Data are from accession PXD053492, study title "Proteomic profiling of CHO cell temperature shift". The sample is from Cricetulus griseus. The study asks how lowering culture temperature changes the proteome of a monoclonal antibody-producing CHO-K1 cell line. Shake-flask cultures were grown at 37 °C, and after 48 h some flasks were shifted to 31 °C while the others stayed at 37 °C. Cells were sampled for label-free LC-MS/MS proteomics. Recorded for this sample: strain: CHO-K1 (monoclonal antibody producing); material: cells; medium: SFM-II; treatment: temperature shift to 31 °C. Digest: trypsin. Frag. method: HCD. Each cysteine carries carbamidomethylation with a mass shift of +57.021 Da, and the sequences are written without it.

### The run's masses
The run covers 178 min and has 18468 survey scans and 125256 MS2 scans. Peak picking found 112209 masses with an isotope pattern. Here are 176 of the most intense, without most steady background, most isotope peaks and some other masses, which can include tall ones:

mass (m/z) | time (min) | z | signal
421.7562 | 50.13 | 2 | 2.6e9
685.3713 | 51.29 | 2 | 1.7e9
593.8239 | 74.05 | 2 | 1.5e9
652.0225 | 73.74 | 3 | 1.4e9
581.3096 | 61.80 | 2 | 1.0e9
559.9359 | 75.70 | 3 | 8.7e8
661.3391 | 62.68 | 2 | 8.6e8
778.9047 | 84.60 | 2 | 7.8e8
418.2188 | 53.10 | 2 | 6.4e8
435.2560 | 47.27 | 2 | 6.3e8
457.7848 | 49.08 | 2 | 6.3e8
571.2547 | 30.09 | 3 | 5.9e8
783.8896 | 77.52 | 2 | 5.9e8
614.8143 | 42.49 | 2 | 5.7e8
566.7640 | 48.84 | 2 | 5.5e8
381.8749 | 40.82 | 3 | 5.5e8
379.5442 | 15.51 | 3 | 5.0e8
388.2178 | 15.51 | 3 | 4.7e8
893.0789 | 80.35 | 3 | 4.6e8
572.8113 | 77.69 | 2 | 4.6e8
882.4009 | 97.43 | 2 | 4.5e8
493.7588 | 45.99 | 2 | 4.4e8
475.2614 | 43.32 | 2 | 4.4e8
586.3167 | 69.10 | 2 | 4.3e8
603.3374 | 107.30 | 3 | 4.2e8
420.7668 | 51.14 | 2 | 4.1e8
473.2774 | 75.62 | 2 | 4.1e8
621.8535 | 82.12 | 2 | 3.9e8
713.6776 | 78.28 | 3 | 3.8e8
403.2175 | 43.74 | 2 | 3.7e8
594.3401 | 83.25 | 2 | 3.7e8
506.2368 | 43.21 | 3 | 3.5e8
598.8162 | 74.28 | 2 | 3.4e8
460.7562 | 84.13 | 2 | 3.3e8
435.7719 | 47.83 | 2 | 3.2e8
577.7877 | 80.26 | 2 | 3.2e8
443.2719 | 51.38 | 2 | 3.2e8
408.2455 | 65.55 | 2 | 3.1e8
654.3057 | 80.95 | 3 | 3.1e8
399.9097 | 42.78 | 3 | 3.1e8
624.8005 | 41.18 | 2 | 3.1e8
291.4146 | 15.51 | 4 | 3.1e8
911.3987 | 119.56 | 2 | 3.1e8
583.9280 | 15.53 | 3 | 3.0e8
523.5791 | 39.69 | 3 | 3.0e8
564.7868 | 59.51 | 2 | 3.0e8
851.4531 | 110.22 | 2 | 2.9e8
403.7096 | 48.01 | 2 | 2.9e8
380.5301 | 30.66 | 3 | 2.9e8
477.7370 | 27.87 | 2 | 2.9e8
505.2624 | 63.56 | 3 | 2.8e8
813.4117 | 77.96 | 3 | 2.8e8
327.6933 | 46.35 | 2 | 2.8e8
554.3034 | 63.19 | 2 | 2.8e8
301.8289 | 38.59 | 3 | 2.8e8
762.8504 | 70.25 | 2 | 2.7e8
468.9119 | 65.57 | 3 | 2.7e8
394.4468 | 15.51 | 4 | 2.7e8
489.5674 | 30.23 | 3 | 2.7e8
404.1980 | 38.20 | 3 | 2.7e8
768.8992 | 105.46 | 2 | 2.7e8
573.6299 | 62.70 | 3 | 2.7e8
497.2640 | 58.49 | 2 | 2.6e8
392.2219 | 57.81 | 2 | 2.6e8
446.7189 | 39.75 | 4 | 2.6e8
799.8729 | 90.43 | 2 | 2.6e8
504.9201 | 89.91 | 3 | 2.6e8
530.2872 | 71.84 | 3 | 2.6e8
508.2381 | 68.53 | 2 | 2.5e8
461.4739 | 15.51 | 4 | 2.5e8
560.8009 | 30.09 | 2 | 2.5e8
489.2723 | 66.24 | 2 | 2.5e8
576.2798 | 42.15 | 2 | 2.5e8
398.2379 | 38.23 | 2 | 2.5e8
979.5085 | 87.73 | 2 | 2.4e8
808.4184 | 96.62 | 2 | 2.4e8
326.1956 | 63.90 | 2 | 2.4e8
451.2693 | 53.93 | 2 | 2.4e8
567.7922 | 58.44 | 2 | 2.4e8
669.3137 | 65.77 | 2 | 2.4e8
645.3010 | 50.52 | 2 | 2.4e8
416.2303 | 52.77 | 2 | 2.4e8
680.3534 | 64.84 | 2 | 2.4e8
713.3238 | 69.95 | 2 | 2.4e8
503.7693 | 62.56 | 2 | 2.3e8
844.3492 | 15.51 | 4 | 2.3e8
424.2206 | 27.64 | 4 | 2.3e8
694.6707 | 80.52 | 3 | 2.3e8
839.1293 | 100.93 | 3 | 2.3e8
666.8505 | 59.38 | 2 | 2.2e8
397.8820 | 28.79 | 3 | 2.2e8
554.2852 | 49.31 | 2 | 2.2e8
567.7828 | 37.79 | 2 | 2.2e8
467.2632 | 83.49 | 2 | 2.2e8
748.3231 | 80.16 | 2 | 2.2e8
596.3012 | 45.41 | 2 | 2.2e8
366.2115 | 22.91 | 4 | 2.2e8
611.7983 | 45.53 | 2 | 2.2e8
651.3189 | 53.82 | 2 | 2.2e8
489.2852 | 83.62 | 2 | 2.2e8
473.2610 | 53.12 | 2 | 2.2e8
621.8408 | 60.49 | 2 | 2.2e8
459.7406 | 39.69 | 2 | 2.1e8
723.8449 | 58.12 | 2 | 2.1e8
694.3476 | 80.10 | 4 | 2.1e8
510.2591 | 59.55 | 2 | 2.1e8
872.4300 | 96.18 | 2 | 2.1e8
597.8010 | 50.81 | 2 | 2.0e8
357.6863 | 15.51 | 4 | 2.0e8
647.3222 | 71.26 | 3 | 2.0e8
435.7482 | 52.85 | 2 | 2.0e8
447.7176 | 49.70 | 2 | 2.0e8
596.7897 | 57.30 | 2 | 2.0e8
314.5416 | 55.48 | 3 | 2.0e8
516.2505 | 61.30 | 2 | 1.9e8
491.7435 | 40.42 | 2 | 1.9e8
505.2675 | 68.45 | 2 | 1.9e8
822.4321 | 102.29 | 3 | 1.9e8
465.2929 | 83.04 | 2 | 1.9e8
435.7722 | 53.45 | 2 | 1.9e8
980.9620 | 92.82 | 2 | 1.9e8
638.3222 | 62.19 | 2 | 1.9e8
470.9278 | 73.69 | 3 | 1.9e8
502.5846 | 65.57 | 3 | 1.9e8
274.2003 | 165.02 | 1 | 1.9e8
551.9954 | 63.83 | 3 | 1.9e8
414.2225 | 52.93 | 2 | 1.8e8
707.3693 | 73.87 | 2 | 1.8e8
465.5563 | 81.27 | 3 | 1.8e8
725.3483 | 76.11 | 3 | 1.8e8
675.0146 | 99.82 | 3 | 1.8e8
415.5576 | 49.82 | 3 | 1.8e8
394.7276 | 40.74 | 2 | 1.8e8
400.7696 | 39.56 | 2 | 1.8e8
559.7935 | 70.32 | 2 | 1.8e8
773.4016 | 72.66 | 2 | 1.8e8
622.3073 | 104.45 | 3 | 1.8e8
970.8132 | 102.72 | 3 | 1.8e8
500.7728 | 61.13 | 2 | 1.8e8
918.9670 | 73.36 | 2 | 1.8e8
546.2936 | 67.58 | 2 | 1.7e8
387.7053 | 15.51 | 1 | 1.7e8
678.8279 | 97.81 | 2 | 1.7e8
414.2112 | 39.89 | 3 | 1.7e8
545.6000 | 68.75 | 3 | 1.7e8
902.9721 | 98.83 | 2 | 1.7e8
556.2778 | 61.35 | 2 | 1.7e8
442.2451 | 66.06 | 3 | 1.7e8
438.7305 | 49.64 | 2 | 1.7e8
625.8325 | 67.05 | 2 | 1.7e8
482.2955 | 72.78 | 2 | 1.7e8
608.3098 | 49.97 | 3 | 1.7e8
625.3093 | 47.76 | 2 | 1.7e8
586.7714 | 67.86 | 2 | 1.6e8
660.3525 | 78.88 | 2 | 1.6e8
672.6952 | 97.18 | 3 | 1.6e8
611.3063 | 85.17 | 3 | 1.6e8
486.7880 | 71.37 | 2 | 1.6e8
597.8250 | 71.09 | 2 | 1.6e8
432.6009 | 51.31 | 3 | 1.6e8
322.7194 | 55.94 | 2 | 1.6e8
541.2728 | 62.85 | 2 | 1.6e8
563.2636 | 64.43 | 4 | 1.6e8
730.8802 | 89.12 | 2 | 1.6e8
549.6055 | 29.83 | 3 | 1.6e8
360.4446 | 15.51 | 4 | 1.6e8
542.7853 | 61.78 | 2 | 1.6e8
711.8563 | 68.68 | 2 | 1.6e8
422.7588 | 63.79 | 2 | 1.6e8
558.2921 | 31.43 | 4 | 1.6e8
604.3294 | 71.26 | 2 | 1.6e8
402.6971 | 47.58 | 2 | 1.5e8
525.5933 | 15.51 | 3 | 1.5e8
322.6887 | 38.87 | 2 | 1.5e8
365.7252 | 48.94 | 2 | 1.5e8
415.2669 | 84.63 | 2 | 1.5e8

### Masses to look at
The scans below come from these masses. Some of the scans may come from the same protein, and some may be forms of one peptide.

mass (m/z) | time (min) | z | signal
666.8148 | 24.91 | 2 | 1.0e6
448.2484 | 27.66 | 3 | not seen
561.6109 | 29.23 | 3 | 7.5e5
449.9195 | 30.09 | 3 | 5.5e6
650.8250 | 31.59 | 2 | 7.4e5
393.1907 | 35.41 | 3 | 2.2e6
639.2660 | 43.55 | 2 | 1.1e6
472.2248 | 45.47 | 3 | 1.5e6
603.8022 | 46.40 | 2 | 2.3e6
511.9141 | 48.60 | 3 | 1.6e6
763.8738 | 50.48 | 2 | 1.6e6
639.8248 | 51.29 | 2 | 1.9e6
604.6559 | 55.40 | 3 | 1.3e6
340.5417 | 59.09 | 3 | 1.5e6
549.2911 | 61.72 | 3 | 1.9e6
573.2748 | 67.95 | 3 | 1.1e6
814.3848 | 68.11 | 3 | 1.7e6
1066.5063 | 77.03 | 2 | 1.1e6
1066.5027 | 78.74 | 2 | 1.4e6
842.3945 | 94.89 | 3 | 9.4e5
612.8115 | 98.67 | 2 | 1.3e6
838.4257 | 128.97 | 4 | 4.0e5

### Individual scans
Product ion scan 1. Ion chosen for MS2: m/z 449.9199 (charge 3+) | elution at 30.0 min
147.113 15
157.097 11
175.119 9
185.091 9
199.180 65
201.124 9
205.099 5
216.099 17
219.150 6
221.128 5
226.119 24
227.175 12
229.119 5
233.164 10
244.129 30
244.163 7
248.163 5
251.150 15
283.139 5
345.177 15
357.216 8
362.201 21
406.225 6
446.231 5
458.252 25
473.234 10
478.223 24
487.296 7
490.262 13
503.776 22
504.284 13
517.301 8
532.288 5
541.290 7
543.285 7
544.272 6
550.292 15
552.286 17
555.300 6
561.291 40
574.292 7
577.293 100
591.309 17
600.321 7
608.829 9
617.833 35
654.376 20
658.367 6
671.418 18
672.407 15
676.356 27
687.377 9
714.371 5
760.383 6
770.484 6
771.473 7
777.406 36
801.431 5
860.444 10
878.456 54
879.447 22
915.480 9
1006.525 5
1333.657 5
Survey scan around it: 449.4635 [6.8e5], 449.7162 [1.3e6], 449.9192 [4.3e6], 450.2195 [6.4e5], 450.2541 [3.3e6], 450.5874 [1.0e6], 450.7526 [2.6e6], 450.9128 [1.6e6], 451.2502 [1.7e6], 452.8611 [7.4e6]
ID: LLDKTTVSQNTK
How sure: confident, 99%
Other possibilities: none close
Matched peaks:
m/z 147.113: y1
m/z 199.180: a2
m/z 201.124: int TV
m/z 216.099: int SQ
m/z 227.175: b2
m/z 229.119: int LD
m/z 244.129: int DK
m/z 248.163: y2
m/z 345.177: y3-NH3
m/z 362.201: y3
m/z 473.234: y4-NH3
m/z 490.262: y4
m/z 503.776: y9^2
m/z 552.286: y10-H2O^2
m/z 561.291: y10^2
m/z 577.293: y5
m/z 608.829: y11-H2O^2
m/z 617.833: y11^2
m/z 654.376: b6-H2O
m/z 676.356: y6
m/z 760.383: y7-NH3
m/z 771.473: b7
m/z 777.406: y7
m/z 860.444: y8-H2O
m/z 878.456: y8

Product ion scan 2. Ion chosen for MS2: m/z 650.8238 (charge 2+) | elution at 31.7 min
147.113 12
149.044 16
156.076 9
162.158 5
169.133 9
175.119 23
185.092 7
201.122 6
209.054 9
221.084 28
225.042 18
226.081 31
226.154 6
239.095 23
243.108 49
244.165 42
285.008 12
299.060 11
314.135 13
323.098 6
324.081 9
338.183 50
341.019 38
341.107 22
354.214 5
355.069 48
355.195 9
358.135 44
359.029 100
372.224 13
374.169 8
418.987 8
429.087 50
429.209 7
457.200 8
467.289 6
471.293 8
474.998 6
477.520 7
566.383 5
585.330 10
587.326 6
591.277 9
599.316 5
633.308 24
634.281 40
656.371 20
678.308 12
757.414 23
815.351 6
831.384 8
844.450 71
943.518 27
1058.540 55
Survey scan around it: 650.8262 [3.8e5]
ID: NQDVSTANVQPK
How sure: confident, 99%
Other possibilities: none close
Matched peaks:
m/z 147.113: y1
m/z 226.081: b2-NH3
m/z 226.154: y2-H2O
m/z 243.108: b2
m/z 244.165: y2
m/z 341.107: b3-NH3
m/z 354.214: y3-H2O
m/z 355.195: y3-NH3
m/z 358.135: b3
m/z 372.224: y3
m/z 429.209: a4
m/z 457.200: b4
m/z 471.293: y4
m/z 585.330: y5
m/z 656.371: y6
m/z 757.414: y7
m/z 844.450: y8
m/z 943.518: y9
m/z 1058.540: y10

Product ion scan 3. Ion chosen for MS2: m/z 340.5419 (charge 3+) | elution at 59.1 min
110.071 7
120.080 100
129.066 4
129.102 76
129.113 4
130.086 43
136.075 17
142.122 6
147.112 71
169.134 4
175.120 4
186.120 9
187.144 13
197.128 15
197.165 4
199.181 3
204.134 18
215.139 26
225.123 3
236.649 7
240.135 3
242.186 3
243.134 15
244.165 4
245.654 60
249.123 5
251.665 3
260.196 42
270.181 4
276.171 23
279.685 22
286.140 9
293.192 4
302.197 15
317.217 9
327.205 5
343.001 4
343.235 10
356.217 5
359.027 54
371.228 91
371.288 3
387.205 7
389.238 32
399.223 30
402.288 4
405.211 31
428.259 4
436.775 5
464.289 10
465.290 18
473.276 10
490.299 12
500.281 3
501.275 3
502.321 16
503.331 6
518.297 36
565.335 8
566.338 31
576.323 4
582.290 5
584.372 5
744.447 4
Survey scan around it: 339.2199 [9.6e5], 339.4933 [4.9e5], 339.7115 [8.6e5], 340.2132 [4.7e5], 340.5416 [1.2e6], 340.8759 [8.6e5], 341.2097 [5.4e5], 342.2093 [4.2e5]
ID: FKEIIELK
How sure: confident, 99%
Other possibilities: none close
Matched peaks:
m/z 120.080: imm. F
m/z 129.102: y1-H2O
m/z 130.086: y1-NH3
m/z 147.112: y1
m/z 186.120: y3-H2O^2
m/z 215.139: int EI-CO
m/z 225.123: int EI-H2O
m/z 242.186: y2-H2O
m/z 243.134: int EI
m/z 251.665: y4^2
m/z 260.196: y2
m/z 276.171: b2
m/z 356.217: int EII
m/z 371.228: y3-H2O
m/z 387.205: b3-H2O
m/z 389.238: y3
m/z 405.211: b3
m/z 436.775: y7^2
m/z 490.299: a4
m/z 500.281: b4-H2O
m/z 502.321: y4
m/z 518.297: b4
m/z 744.447: y6

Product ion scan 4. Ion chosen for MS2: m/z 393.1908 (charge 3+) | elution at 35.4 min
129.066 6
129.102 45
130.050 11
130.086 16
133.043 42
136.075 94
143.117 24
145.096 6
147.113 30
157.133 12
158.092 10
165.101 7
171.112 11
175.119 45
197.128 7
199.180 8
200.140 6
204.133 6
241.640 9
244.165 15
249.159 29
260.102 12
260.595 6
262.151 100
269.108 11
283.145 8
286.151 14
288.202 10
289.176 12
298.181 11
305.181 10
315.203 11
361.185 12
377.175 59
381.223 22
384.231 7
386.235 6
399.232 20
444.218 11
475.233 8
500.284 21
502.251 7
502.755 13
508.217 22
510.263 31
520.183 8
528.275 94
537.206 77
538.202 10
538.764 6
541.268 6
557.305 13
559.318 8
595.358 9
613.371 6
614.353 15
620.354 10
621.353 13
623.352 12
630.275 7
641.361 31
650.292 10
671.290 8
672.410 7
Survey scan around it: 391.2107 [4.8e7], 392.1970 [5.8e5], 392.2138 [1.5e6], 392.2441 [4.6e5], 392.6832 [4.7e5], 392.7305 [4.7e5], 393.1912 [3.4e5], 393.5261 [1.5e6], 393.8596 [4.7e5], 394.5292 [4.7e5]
ID: ERLELCDSR
How sure: confident, 99%
Other possibilities: none close
Matched peaks:
m/z 133.043: imm. C(cam)
m/z 158.092: y1-NH3
m/z 175.119: y1
m/z 260.102: y4-H2O^2
m/z 260.595: y4-NH3^2
m/z 262.151: y2
m/z 269.108: y4^2
m/z 286.151: b2
m/z 377.175: y3
m/z 381.223: b3-H2O
m/z 399.232: b3
m/z 500.284: a4
m/z 510.263: b4-H2O
m/z 520.183: y4-NH3
m/z 528.275: b4
m/z 537.206: y4
m/z 623.352: b5-H2O
m/z 641.361: b5
m/z 650.292: y5

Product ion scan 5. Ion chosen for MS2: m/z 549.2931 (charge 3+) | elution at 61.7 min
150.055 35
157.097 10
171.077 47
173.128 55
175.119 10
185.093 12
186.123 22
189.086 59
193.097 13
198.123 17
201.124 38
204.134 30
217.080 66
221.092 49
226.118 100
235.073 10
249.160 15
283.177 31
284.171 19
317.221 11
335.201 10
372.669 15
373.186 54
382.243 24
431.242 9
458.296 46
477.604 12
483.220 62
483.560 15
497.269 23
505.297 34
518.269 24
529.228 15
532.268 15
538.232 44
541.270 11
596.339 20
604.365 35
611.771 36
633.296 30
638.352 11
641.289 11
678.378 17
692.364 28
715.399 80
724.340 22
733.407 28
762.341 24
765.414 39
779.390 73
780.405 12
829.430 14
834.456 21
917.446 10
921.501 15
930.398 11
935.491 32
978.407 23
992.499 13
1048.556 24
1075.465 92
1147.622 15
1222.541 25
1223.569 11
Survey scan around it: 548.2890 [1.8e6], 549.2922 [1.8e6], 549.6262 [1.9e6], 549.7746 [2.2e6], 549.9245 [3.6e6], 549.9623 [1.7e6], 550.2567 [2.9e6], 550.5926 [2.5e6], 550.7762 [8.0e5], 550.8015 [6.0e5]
ID: TDPGKVDVTEVSTLGK
How sure: confident, 99%
Other possibilities: none close
Matched peaks:
m/z 186.123: y2-H2O
m/z 189.086: a2
m/z 201.124: y4-NH3^2
m/z 204.134: y2
m/z 217.080: b2
m/z 283.177: int PGK
m/z 317.221: y3
m/z 382.243: int PGKV
m/z 497.269: int PGKVD
m/z 505.297: y5
m/z 596.339: int PGKVDV
m/z 604.365: y6
m/z 638.352: y12^2
m/z 715.399: y14^2
m/z 733.407: y7
m/z 834.456: y8
m/z 1048.556: y10
m/z 1147.622: y11
Likely also present: LSPQFPSEEDSFHK [z=3] - y2 284.171, y3 431.242, y4 518.269, y5 633.296, y6 762.341, y9 1075.465, y10 1222.541

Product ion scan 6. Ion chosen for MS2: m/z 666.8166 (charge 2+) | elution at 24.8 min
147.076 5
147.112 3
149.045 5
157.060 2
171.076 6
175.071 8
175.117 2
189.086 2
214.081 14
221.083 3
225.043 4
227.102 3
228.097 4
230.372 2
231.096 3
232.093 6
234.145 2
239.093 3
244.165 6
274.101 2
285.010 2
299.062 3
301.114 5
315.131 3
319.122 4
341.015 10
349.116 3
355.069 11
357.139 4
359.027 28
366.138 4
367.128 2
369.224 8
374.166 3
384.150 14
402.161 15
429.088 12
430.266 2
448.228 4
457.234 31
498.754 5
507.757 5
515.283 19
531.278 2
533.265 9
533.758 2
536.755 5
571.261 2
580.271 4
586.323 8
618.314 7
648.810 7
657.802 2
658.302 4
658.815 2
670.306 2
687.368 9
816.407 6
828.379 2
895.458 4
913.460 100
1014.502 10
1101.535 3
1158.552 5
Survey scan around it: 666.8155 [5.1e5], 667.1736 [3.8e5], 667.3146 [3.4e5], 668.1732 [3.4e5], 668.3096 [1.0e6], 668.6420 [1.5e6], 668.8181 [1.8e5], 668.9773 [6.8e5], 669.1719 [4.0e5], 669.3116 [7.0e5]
ID: SSGSTPETAPSSPK
How sure: confident, 99%
Other possibilities: none close
Matched peaks:
m/z 147.076: a2
m/z 147.112: y1
m/z 157.060: b2-H2O
m/z 171.076: int ST-H2O
m/z 175.071: b2
m/z 189.086: int ST
m/z 214.081: b3-H2O
m/z 227.102: int PE
m/z 231.096: int ET
m/z 232.093: b3
m/z 244.165: y2
m/z 301.114: b4-H2O
m/z 319.122: b4
m/z 402.161: b5-H2O
m/z 448.228: y9-H2O^2
m/z 457.234: y9^2
m/z 498.754: y10-H2O^2
m/z 507.757: y10^2
m/z 515.283: y5
m/z 571.261: y12-NH3^2
m/z 586.323: y6
m/z 657.802: precursor-H2O^2
m/z 658.302: precursor-NH3^2
m/z 687.368: y7
m/z 816.407: y8
m/z 895.458: y9-H2O
m/z 913.460: y9
m/z 1014.502: y10
m/z 1101.535: y11
m/z 1158.552: y12

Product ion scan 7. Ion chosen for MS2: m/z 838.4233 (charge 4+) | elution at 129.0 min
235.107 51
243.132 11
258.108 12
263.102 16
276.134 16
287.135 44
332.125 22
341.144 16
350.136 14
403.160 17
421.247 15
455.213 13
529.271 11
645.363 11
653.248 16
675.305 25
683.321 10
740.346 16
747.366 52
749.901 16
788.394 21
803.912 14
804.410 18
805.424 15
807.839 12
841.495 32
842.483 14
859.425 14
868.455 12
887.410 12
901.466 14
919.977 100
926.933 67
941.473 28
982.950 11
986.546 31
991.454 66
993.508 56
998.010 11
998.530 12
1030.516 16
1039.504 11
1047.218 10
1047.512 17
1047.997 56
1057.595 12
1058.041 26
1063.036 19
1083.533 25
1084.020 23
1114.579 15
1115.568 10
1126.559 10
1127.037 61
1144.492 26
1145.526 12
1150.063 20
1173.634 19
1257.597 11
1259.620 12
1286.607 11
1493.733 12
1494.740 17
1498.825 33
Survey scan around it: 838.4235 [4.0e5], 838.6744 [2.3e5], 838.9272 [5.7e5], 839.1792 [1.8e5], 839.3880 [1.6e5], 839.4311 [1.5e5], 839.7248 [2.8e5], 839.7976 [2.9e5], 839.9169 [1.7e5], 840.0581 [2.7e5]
ID: VLPLEDLDGFQELFQIPDHSTDPVIDNKR
How sure: probable, 90%
Other possibilities: none close
Matched peaks:
m/z 421.247: y7^2
m/z 645.363: y5
m/z 747.366: y13^2
m/z 803.912: y14^2
m/z 804.410: y14^2 M+1
m/z 841.495: y7
m/z 859.425: y15-NH3^2
m/z 941.473: y16^2
m/z 998.010: y17^2
m/z 1126.559: y19^2
m/z 1493.733: y13
m/z 1494.740: y13 M+1

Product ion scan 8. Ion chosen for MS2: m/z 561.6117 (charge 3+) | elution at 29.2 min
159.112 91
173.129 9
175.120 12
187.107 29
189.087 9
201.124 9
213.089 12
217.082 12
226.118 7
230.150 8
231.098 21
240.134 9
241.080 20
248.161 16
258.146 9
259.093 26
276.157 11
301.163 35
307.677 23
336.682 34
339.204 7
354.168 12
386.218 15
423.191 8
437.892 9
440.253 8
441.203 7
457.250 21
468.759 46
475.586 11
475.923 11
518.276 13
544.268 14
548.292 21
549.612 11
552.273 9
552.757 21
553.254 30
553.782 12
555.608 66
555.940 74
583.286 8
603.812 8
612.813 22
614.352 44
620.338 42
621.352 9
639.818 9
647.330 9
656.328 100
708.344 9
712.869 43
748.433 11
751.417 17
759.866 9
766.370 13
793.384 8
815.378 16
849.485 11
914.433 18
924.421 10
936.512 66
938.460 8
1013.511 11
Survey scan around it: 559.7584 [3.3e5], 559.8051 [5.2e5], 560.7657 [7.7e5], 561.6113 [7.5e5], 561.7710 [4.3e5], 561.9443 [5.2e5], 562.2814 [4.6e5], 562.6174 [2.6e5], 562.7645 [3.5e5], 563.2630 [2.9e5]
ID: EELSESEKHPQIEK
How sure: confident, 99%
Other possibilities: none close
Matched peaks:
m/z 173.129: int LS-CO
m/z 189.087: int SE-CO
m/z 201.124: int LS
m/z 217.082: int SE
m/z 226.118: int PQ
m/z 231.098: a2
m/z 241.080: b2-H2O
m/z 258.146: y2-H2O
m/z 259.093: b2
m/z 276.157: y2
m/z 307.677: y5^2
m/z 339.204: int PQI
m/z 354.168: b3-H2O
m/z 437.892: y11^3
m/z 440.253: y7^2
m/z 441.203: b4-H2O
m/z 475.586: y12^3
m/z 475.923: y12^3 M+1
m/z 548.292: y9^2
m/z 555.608: precursor-H2O^3
m/z 555.940: precursor-NH3^3
m/z 603.812: y10-H2O^2
m/z 612.813: y10^2
m/z 614.352: y5
m/z 647.330: y11-H2O^2
m/z 656.328: y11^2
m/z 712.869: y12^2
m/z 751.417: y6
m/z 759.866: b13-H2O^2

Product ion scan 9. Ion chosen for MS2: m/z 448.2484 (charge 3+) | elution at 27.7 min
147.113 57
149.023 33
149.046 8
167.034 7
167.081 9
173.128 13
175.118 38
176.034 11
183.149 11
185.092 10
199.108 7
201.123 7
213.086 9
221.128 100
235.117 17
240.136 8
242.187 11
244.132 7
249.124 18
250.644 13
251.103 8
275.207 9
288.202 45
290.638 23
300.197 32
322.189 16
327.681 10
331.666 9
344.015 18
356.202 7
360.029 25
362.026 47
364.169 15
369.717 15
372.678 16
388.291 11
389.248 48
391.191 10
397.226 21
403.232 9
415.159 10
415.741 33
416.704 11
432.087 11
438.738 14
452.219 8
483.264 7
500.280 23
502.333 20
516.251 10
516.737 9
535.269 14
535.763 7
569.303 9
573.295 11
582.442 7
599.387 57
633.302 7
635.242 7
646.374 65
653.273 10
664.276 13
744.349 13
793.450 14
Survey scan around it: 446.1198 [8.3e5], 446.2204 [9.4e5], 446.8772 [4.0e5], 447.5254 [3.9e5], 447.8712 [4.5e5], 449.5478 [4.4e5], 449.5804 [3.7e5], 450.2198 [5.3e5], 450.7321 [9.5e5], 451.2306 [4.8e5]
ID: KKDEQDPLLTR
How sure: probable, 90%
Other possibilities: none close
Matched peaks:
m/z 175.118: y1
m/z 300.197: y5^2
m/z 364.169: b6-NH3^2
m/z 372.678: b6^2
m/z 389.248: y3
m/z 502.333: y4
m/z 599.387: y5
m/z 744.349: b6

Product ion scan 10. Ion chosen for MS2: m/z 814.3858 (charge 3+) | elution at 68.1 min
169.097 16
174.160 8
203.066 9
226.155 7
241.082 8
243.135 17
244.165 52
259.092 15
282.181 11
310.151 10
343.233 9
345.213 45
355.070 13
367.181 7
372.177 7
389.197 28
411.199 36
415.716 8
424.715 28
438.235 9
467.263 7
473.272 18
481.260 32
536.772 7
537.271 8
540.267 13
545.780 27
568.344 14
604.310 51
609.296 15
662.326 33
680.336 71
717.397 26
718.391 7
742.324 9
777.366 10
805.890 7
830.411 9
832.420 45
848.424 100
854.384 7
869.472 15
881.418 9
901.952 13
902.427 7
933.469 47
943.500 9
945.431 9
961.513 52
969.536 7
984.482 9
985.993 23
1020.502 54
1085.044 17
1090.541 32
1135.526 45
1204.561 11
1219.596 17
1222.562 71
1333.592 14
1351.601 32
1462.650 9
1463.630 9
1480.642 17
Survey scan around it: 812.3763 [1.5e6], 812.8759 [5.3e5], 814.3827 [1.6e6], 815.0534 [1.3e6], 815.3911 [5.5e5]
ID: ATHTPTAPALEESDSTDIMQTPK
How sure: confident, 99%
Other possibilities: none close
Matched peaks:
m/z 169.097: int AP
m/z 203.066: int SD
m/z 226.155: y2-H2O
m/z 241.082: int EE-H2O
m/z 243.135: int LE
m/z 244.165: y2
m/z 259.092: int EE
m/z 282.181: int PAL
m/z 310.151: b3
m/z 345.213: y3
m/z 372.177: int LEE
m/z 389.197: b8^2
m/z 411.199: b4
m/z 415.716: b9-H2O^2
m/z 424.715: b9^2
m/z 438.235: int PTAPA
m/z 473.272: y4
m/z 481.260: b10^2
m/z 536.772: b11-H2O^2
m/z 537.271: b11-H2O^2 M+1
m/z 540.267: int PALEE
m/z 545.780: b11^2
m/z 604.310: y5
m/z 609.296: b6
m/z 662.326: b7-H2O
m/z 680.336: b7
m/z 717.397: y6
m/z 830.411: b9-H2O
m/z 832.420: y7
m/z 848.424: b9
m/z 881.418: y16^2
m/z 933.469: y8
m/z 943.500: b10-H2O
m/z 961.513: b10
m/z 1020.502: y9
m/z 1090.541: b11
m/z 1135.526: y10
m/z 1204.561: y11-H2O
m/z 1219.596: b12
m/z 1222.562: y11
m/z 1333.592: y12-H2O
m/z 1351.601: y12
m/z 1462.650: y13-H2O
m/z 1463.630: y13-NH3
m/z 1480.642: y13

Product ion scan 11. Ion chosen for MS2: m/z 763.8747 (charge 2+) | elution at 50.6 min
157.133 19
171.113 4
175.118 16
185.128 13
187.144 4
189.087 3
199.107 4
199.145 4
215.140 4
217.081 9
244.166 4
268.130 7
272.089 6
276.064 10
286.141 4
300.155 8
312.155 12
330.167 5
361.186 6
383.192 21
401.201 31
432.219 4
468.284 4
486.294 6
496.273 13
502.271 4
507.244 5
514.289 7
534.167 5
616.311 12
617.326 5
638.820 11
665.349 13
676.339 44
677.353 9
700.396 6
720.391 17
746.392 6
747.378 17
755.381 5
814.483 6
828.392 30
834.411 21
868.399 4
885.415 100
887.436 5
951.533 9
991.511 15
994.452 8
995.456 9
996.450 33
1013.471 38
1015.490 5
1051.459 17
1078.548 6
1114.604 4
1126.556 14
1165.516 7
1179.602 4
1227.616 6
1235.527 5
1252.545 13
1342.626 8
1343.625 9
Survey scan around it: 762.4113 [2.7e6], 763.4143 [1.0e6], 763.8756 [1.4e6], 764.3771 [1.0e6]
ID: AIDTLQGPDNNNVR
How sure: confident, 99%
Other possibilities: none close
Matched peaks:
m/z 157.133: a2
m/z 175.118: y1
m/z 185.128: b2
m/z 187.144: int TL-CO
m/z 189.087: int DT-CO
m/z 215.140: int TL
m/z 217.081: int DT
m/z 300.155: b3
m/z 312.155: int IDT-H2O
m/z 330.167: int IDT
m/z 383.192: b4-H2O
m/z 401.201: b4
m/z 486.294: a5
m/z 496.273: b5-H2O
m/z 502.271: y4
m/z 507.244: y9^2
m/z 514.289: b5
m/z 616.311: y5
m/z 828.392: y7
m/z 868.399: y8-NH3
m/z 885.415: y8
m/z 995.456: y9-H2O
m/z 996.450: y9-NH3
m/z 1013.471: y9
m/z 1126.556: y10
m/z 1227.616: y11
m/z 1342.626: y12
m/z 1343.625: y12 M+1

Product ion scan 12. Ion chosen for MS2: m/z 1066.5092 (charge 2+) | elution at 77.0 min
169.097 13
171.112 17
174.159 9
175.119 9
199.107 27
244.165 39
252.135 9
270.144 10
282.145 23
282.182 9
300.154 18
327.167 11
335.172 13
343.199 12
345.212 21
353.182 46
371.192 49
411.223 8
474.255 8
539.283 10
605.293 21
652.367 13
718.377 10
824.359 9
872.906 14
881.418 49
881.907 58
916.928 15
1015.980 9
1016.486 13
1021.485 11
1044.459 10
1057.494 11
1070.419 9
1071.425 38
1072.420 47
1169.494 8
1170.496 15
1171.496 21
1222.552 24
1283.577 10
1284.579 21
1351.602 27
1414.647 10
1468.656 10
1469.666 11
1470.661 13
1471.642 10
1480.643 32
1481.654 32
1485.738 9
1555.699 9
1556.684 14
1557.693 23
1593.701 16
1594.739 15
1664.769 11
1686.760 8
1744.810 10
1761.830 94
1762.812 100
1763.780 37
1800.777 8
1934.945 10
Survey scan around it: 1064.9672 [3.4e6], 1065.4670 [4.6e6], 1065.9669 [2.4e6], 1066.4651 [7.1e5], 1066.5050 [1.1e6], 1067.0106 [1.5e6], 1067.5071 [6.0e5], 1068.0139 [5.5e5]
ID: TPTAPALEESNSTDIMETPK
How sure: confident, 99%
Other possibilities: none close
Matched peaks:
m/z 169.097: int AP
m/z 171.112: a2
m/z 199.107: b2
m/z 244.165: y2
m/z 252.135: int PTA-H2O
m/z 270.144: int PTA
m/z 282.145: b3-H2O
m/z 282.182: int PAL
m/z 300.154: b3
m/z 343.199: a4
m/z 345.212: y3
m/z 353.182: b4-H2O
m/z 371.192: b4
m/z 411.223: int PALE
m/z 474.255: y4
m/z 539.283: b6
m/z 605.293: y5
m/z 652.367: b7
m/z 718.377: y6
m/z 872.906: y16-NH3^2
m/z 881.418: y16^2
m/z 916.928: y17^2
m/z 1015.980: y19^2
m/z 1016.486: y19^2 M+1
m/z 1021.485: y9
m/z 1057.494: precursor-H2O^2
m/z 1222.552: y11
m/z 1351.602: y12
m/z 1414.647: b14
m/z 1480.643: y13
m/z 1481.654: y13 M+1
m/z 1664.769: y15
m/z 1744.810: y16-NH3
m/z 1761.830: y16

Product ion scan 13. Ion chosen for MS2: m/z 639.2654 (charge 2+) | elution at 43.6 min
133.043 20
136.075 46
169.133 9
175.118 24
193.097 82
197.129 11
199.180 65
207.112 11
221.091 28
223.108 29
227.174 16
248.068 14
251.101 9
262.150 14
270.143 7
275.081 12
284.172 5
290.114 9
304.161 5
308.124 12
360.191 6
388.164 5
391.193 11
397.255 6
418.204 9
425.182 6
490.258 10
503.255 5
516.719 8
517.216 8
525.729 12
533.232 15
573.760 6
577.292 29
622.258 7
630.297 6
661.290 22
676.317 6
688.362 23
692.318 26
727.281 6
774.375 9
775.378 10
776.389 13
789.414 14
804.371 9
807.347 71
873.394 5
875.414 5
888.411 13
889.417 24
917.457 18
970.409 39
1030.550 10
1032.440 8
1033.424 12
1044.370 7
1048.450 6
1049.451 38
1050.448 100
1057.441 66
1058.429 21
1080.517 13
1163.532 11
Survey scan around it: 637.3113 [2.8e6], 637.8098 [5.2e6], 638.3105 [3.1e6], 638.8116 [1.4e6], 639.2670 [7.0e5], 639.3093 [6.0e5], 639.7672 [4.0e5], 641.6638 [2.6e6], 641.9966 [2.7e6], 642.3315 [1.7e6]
ID: GYSYDDSVESR
How sure: confident, 99%
Other possibilities: none close
Matched peaks:
m/z 136.075: imm. Y
m/z 175.118: y1
m/z 193.097: a2
m/z 221.091: b2
m/z 262.150: y2
m/z 290.114: b3-H2O
m/z 308.124: b3
m/z 391.193: y3
m/z 490.258: y4
m/z 577.292: y5
m/z 692.318: y6
m/z 807.347: y7
m/z 970.409: y8
m/z 1057.441: y9

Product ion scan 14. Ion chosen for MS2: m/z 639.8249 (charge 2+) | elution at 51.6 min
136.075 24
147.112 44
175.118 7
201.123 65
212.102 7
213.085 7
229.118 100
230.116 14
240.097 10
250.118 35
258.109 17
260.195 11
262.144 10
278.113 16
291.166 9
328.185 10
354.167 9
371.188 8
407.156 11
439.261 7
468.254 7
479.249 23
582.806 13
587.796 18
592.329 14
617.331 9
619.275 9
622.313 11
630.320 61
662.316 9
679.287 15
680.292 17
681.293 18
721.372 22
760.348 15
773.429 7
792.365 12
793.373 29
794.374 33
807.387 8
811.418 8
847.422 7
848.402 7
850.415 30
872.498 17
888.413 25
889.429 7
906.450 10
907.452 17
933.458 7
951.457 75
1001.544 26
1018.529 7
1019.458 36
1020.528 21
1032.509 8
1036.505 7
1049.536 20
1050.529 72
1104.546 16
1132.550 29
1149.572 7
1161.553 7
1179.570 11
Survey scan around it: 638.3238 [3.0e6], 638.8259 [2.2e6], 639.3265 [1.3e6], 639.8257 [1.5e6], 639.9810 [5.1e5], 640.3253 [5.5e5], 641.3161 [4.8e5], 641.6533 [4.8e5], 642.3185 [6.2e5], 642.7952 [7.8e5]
ID: VEVTEELSTSGK
How sure: confident, 99%
Other possibilities: none close
Matched peaks:
m/z 147.112: y1
m/z 201.123: a2
m/z 229.118: b2
m/z 291.166: y3
m/z 328.185: b3
m/z 479.249: y5
m/z 592.329: y6
m/z 721.372: y7
m/z 850.415: y8
m/z 933.458: y9-H2O
m/z 951.457: y9
m/z 1032.509: y10-H2O
m/z 1050.529: y10
m/z 1161.553: y11-H2O
m/z 1179.570: y11

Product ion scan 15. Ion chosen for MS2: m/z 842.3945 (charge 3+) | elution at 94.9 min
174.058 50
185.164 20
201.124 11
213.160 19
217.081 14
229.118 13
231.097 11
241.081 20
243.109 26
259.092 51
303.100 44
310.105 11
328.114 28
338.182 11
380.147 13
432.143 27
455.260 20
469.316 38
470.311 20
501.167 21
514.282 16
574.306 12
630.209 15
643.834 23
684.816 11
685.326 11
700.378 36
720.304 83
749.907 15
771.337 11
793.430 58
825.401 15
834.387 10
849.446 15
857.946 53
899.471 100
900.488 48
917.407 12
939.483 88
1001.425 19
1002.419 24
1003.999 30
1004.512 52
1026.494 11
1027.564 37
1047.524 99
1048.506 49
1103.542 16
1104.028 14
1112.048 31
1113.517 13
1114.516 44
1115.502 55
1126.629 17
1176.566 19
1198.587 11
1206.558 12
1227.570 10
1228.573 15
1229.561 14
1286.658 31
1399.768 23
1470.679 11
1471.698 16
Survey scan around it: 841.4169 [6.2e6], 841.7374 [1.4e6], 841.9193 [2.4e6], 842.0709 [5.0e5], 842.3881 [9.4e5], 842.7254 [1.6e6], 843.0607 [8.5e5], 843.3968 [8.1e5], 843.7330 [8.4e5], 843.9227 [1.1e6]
ID: (+42.01)-MEESEYESVLCVKPEVHVYR
How sure: confident, 99%
Other possibilities: none close
Matched peaks:
m/z 174.058: b1
m/z 185.164: int VL-CO
m/z 201.124: int EV-CO
m/z 213.160: int VL
m/z 217.081: int ES
m/z 229.118: int EV
m/z 231.097: int EE-CO
m/z 241.081: int EE-H2O
m/z 259.092: int EE
m/z 303.100: b2
m/z 338.182: y2
m/z 380.147: int SEY
m/z 432.143: b3
m/z 501.167: b4-H2O
m/z 514.282: y8^2
m/z 574.306: y4
m/z 630.209: b5-H2O
m/z 643.834: y10^2
m/z 700.378: y11^2
m/z 749.907: y12^2
m/z 793.430: y13^2
m/z 849.446: y14-NH3^2
m/z 857.946: y14^2
m/z 899.471: y7
m/z 939.483: y15^2
m/z 1003.999: y16^2
m/z 1027.564: y8
m/z 1047.524: y17^2
m/z 1103.542: y18-NH3^2
m/z 1112.048: y18^2
m/z 1126.629: y9
m/z 1176.566: y19^2
m/z 1286.658: y10
m/z 1399.768: y11

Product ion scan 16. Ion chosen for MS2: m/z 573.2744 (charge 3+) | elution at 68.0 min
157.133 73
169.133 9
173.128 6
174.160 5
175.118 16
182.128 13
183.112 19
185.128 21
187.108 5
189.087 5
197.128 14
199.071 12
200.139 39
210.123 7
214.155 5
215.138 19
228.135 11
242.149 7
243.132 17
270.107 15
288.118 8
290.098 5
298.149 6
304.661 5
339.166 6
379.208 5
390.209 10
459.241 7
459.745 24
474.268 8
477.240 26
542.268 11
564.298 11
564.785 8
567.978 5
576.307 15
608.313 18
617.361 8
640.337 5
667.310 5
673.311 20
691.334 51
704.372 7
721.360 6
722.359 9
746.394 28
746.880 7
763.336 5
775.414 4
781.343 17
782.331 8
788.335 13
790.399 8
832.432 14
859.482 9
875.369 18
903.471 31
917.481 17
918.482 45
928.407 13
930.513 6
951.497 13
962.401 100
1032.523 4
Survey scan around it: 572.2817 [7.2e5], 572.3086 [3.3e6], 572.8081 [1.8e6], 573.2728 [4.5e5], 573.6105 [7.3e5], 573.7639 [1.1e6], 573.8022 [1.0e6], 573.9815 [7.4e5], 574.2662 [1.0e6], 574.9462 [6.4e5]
ID: EEHSALNFVDVSGGTR
How sure: confident, 99%
Other possibilities: none close
Matched peaks:
m/z 175.118: y1
m/z 390.209: y4
m/z 477.240: y5
m/z 576.307: y6
m/z 667.310: b6
m/z 691.334: y7
m/z 721.360: y14-H2O^2
m/z 763.336: b7-H2O
m/z 781.343: b7
m/z 790.399: y8
m/z 928.407: b8

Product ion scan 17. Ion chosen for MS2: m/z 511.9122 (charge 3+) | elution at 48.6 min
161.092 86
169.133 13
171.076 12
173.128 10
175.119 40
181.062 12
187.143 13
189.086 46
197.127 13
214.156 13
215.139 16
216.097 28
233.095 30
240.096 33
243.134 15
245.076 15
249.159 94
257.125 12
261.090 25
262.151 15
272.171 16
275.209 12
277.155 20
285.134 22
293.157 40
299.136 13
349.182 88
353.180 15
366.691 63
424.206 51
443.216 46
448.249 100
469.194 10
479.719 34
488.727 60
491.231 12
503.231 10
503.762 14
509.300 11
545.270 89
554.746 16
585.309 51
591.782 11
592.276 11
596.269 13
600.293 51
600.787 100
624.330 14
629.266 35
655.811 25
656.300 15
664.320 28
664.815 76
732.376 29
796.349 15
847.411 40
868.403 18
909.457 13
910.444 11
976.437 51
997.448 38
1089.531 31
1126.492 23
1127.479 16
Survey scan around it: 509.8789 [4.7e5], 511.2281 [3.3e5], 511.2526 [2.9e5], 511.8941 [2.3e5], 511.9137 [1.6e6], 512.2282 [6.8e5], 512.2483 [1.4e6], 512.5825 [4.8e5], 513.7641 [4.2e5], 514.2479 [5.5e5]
ID: TSQQLEDFHVSSR
How sure: confident, 99%
Other possibilities: none close
Matched peaks:
m/z 161.092: a2
m/z 171.076: b2-H2O
m/z 175.119: y1
m/z 189.086: b2
m/z 215.139: int LE-CO
m/z 216.097: int SQ
m/z 243.134: int LE
m/z 245.076: int ED
m/z 257.125: int QQ
m/z 262.151: y2
m/z 285.134: int FH
m/z 293.157: y5^2
m/z 299.136: b3-H2O
m/z 349.182: y3
m/z 366.691: y6^2
m/z 424.206: y7^2
m/z 448.249: y4
m/z 479.719: y8-H2O^2
m/z 488.727: y8^2
m/z 545.270: y9^2
m/z 585.309: y5
m/z 600.293: y10-H2O^2
m/z 600.787: y10-NH3^2
m/z 664.320: y11-H2O^2
m/z 664.815: y11-NH3^2
m/z 732.376: y6
m/z 847.411: y7
m/z 976.437: y8
m/z 1089.531: y9
Likely also present: YLMEEDEDAYKK [z=3] - y2 275.209, b2 277.155, y5 624.330, y7 868.403, y8 997.448, y9 1126.492

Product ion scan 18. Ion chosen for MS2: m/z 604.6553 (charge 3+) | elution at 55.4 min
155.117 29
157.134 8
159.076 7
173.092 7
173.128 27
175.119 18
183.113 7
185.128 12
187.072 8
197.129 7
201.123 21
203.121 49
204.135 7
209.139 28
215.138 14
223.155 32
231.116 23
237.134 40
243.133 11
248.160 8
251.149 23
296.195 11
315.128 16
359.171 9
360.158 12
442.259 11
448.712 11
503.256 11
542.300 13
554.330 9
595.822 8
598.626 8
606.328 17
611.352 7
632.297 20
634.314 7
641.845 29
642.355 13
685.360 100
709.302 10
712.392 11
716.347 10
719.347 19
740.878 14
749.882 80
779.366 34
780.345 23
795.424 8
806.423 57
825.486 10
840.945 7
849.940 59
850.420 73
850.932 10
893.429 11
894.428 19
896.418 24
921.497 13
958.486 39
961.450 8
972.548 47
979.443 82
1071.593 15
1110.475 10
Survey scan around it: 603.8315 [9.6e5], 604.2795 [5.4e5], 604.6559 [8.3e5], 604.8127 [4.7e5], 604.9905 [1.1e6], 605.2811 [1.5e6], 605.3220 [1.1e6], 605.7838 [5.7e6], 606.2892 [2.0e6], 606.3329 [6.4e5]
ID: LSLESAQAEPVRTPASR
How sure: confident, 99%
Other possibilities: none close
Matched peaks:
m/z 173.128: a2
m/z 175.119: y1
m/z 183.113: b2-H2O
m/z 201.123: b2
m/z 296.195: b3-H2O
m/z 442.259: y8^2
m/z 542.300: y10^2
m/z 606.328: y11^2
m/z 641.845: y12^2
m/z 685.360: y13^2
m/z 740.878: y14-H2O^2
m/z 749.882: y14^2
m/z 806.423: y15^2
m/z 849.940: y16^2

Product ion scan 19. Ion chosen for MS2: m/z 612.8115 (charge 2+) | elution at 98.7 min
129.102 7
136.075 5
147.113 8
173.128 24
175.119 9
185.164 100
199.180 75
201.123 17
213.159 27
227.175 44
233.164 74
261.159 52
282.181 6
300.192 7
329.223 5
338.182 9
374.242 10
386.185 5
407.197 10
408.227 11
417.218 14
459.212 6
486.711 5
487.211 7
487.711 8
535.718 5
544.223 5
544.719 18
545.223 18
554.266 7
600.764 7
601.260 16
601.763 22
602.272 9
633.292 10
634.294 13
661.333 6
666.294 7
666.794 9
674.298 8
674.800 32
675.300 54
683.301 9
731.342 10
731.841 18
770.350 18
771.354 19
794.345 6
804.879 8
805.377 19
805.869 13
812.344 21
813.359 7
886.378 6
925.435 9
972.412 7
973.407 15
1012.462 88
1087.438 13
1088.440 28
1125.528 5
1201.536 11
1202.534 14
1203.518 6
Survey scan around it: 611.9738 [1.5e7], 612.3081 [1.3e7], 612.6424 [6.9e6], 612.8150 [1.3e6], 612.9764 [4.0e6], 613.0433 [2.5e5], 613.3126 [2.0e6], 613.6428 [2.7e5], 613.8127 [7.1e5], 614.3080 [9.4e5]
ID: VISLEEFMEK
How sure: confident, 99%
Other possibilities: none close
Matched peaks:
m/z 129.102: y1-H2O
m/z 147.113: y1
m/z 185.164: a2
m/z 213.159: b2
m/z 282.181: b3-H2O
m/z 300.192: b3
m/z 407.197: y3
m/z 554.266: y4
m/z 683.301: y5
m/z 794.345: y6-H2O
m/z 812.344: y6
m/z 925.435: y7
m/z 1012.462: y8
m/z 1125.528: y9
Likely also present: ILFIFIDSDHTDNQR [z=3] - y1 175.119, b2 227.175, b3 374.242, y3 417.218, y5 633.292, y6 770.350, y8 972.412, y9 1087.438

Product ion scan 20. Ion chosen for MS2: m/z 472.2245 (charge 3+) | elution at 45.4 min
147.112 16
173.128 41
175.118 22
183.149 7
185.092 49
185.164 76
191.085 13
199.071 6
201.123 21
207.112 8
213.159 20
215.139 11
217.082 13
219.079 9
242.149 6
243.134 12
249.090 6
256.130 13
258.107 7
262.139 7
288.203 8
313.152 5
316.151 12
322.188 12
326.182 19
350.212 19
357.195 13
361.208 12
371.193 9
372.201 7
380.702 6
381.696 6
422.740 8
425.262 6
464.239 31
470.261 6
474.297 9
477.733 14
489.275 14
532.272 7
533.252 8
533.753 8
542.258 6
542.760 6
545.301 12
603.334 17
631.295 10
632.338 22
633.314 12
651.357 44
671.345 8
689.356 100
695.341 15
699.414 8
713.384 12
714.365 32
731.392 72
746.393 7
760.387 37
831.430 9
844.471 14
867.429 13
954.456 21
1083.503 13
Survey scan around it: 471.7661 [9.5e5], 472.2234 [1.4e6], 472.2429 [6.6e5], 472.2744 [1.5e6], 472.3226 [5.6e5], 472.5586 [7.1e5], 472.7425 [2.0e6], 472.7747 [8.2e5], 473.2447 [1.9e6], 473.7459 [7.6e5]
ID: MSLESSEPEHIR
How sure: confident, 99%
Other possibilities: none close
Matched peaks:
m/z 175.118: y1
m/z 191.085: a2
m/z 219.079: b2
m/z 288.203: y2
m/z 326.182: y5^2
m/z 381.696: y6-H2O^2
m/z 425.262: y3
m/z 477.733: y8^2
m/z 533.252: y9-H2O^2
m/z 533.753: y9-H2O^2 M+1
m/z 542.258: y9^2
m/z 542.760: y9^2 M+1
m/z 633.314: y11-H2O^2
m/z 651.357: y5
m/z 867.429: y7
m/z 954.456: y8
m/z 1083.503: y9
Likely also present: VIQEIVDK [z=2] - y1 147.112, b2 213.159, y2 262.139, y3 361.208, b4 470.261, y5 603.334, y6 731.392, y7 844.471

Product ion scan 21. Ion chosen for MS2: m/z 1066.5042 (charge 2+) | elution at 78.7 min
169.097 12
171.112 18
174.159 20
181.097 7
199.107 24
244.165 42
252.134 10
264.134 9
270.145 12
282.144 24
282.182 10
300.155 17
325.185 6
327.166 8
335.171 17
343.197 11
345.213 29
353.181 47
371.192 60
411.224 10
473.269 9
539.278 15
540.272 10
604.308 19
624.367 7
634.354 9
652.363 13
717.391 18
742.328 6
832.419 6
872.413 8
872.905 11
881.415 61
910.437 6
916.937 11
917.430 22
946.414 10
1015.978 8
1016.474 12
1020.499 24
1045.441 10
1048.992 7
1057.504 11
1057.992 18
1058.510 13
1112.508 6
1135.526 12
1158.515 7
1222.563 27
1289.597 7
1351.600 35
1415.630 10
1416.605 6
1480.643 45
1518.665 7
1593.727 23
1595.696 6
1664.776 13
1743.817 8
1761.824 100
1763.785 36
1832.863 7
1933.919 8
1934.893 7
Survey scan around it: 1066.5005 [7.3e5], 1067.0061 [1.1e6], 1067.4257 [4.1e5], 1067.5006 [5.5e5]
Compared with scan 10, this peptide measures about 309.14 Da lighter. The peaks in common include that scan's y6, y7, y9, y10, y11, y12, y13 and y16^2. Moved by the same mass: that scan's b6 to 300.155 (b3 here), b7 to 371.192 (b4 here), b9 to 539.278 (b6 here), b10 to 652.363 (b7 here), b12 to 910.437 (b9 here).
ID: TPTAPALEESDSTDIMQTPK
How sure: confident, 99%
Other possibilities: none close
Matched peaks:
m/z 169.097: int AP
m/z 171.112: a2
m/z 181.097: b2-H2O
m/z 199.107: b2
m/z 244.165: y2
m/z 252.134: int PTA-H2O
m/z 270.145: int PTA
m/z 282.144: b3-H2O
m/z 282.182: int PAL
m/z 300.155: b3
m/z 327.166: int QTP
m/z 343.197: a4
m/z 345.213: y3
m/z 353.181: b4-H2O
m/z 371.192: b4
m/z 411.224: int PALE
m/z 473.269: y4
m/z 539.278: b6
m/z 604.308: y5
m/z 624.367: a7
m/z 634.354: b7-H2O
m/z 652.363: b7
m/z 717.391: y6
m/z 832.419: y7
m/z 872.413: y16-H2O^2
m/z 872.905: y16-NH3^2
m/z 881.415: y16^2
m/z 910.437: b9
m/z 916.937: y17^2
m/z 1015.978: y19^2
m/z 1016.474: y19^2 M+1
m/z 1020.499: y9
m/z 1057.504: precursor-H2O^2
m/z 1057.992: precursor-NH3^2
m/z 1112.508: b11
m/z 1135.526: y10
m/z 1222.563: y11
m/z 1351.600: y12
m/z 1415.630: b14
m/z 1480.643: y13
m/z 1593.727: y14
m/z 1664.776: y15
m/z 1743.817: y16-H2O
m/z 1761.824: y16
m/z 1832.863: y17
m/z 1933.919: y18

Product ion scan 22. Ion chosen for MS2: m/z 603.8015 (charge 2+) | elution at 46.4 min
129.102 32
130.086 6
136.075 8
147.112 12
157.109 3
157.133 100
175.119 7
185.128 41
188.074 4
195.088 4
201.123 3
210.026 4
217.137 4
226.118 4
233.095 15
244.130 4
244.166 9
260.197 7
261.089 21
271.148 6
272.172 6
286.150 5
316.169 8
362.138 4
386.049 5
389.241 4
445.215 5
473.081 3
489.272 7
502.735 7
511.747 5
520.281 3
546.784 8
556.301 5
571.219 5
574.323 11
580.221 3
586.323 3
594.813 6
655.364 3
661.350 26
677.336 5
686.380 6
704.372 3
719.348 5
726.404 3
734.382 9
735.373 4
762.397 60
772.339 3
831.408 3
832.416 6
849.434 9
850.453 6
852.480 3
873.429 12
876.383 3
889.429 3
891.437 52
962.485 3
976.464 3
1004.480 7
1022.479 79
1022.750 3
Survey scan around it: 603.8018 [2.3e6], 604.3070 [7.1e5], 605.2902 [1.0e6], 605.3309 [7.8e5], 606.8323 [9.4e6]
ID: AIMETSGQELK
How sure: confident, 99%
Other possibilities: none close
Matched peaks:
m/z 129.102: y1-H2O
m/z 130.086: y1-NH3
m/z 147.112: y1
m/z 157.133: a2
m/z 185.128: b2
m/z 233.095: int ME-CO
m/z 260.197: y2
m/z 261.089: int ME
m/z 316.169: b3
m/z 362.138: int MET
m/z 389.241: y3
m/z 445.215: b4
m/z 502.735: y9-H2O^2
m/z 511.747: y9^2
m/z 556.301: y5-H2O
m/z 574.323: y5
m/z 661.350: y6
m/z 762.397: y7
m/z 873.429: y8-H2O
m/z 891.437: y8
m/z 1004.480: y9-H2O
m/z 1022.479: y9

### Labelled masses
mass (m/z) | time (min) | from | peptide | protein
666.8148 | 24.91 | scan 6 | SSGSTPETAPSSPK | Mki67
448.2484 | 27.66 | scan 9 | KKDEQDPLLTR | Cwc22
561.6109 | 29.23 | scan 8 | EELSESEKHPQIEK | Mki67
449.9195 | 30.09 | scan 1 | LLDKTTVSQNTK | NADH-cytochrome b5 reductase (G3H3L4)
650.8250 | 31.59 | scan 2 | NQDVSTANVQPK | RNA-binding protein 33 (A0A8C2MVV9)
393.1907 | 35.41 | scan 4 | ERLELCDSR | Cytochrome b-c1 complex subunit 6, mitochondrial (G3GYN0)
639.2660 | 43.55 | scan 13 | GYSYDDSVESR | Cwc22
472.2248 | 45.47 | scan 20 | MSLESSEPEHIR | Mki67
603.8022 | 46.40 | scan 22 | AIMETSGQELK | Mki67
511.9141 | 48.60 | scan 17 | TSQQLEDFHVSSR | Mki67
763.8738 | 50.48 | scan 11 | AIDTLQGPDNNNVR | Mki67
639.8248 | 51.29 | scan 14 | VEVTEELSTSGK | Mki67
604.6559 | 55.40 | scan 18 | LSLESAQAEPVRTPASR | Mki67
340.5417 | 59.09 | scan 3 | FKEIIELK | Mki67
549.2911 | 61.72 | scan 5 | TDPGKVDVTEVSTLGK | Mki67
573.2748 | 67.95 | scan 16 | EEHSALNFVDVSGGTR | Mki67
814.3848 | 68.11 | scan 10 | ATHTPTAPALEESDSTDIMQTPK | Mki67
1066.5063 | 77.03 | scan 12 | TPTAPALEESNSTDIMETPK | Mki67
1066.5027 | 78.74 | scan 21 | TPTAPALEESDSTDIMQTPK | Mki67
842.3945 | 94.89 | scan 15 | (+42.01)-MEESEYESVLCVKPEVHVYR | Necap2
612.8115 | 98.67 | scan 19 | VISLEEFMEK | POFUT1
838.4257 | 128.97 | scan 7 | VLPLEDLDGFQELFQIPDHSTDPVIDNKR | Mki67

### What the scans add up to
- Scans 3, 5, 6, 7, 8, 10, 11, 12, 14, 16, 17, 18, 20, 21 and 22: 15 peptides of Proliferation marker protein Ki-67 isoform X4 (Mki67, A0A9J7JL39). These scans cover residues 283-296, 337-349, 888-895, 1046-1061, 1153-1164, 1175-1194, 1248-1264, 1297-1316, 1538-1560, 1756-1771, 1795-1805, 1886-1913, 2060-2088 and 2212-2223 of its 3583 residues.
- Scans 9 and 13: 2 peptides of Pre-mRNA-splicing factor CWC22 homolog (Cwc22, A0A8C2MGD7). These scans cover residues 59-69 and 117-127 of its 906 residues.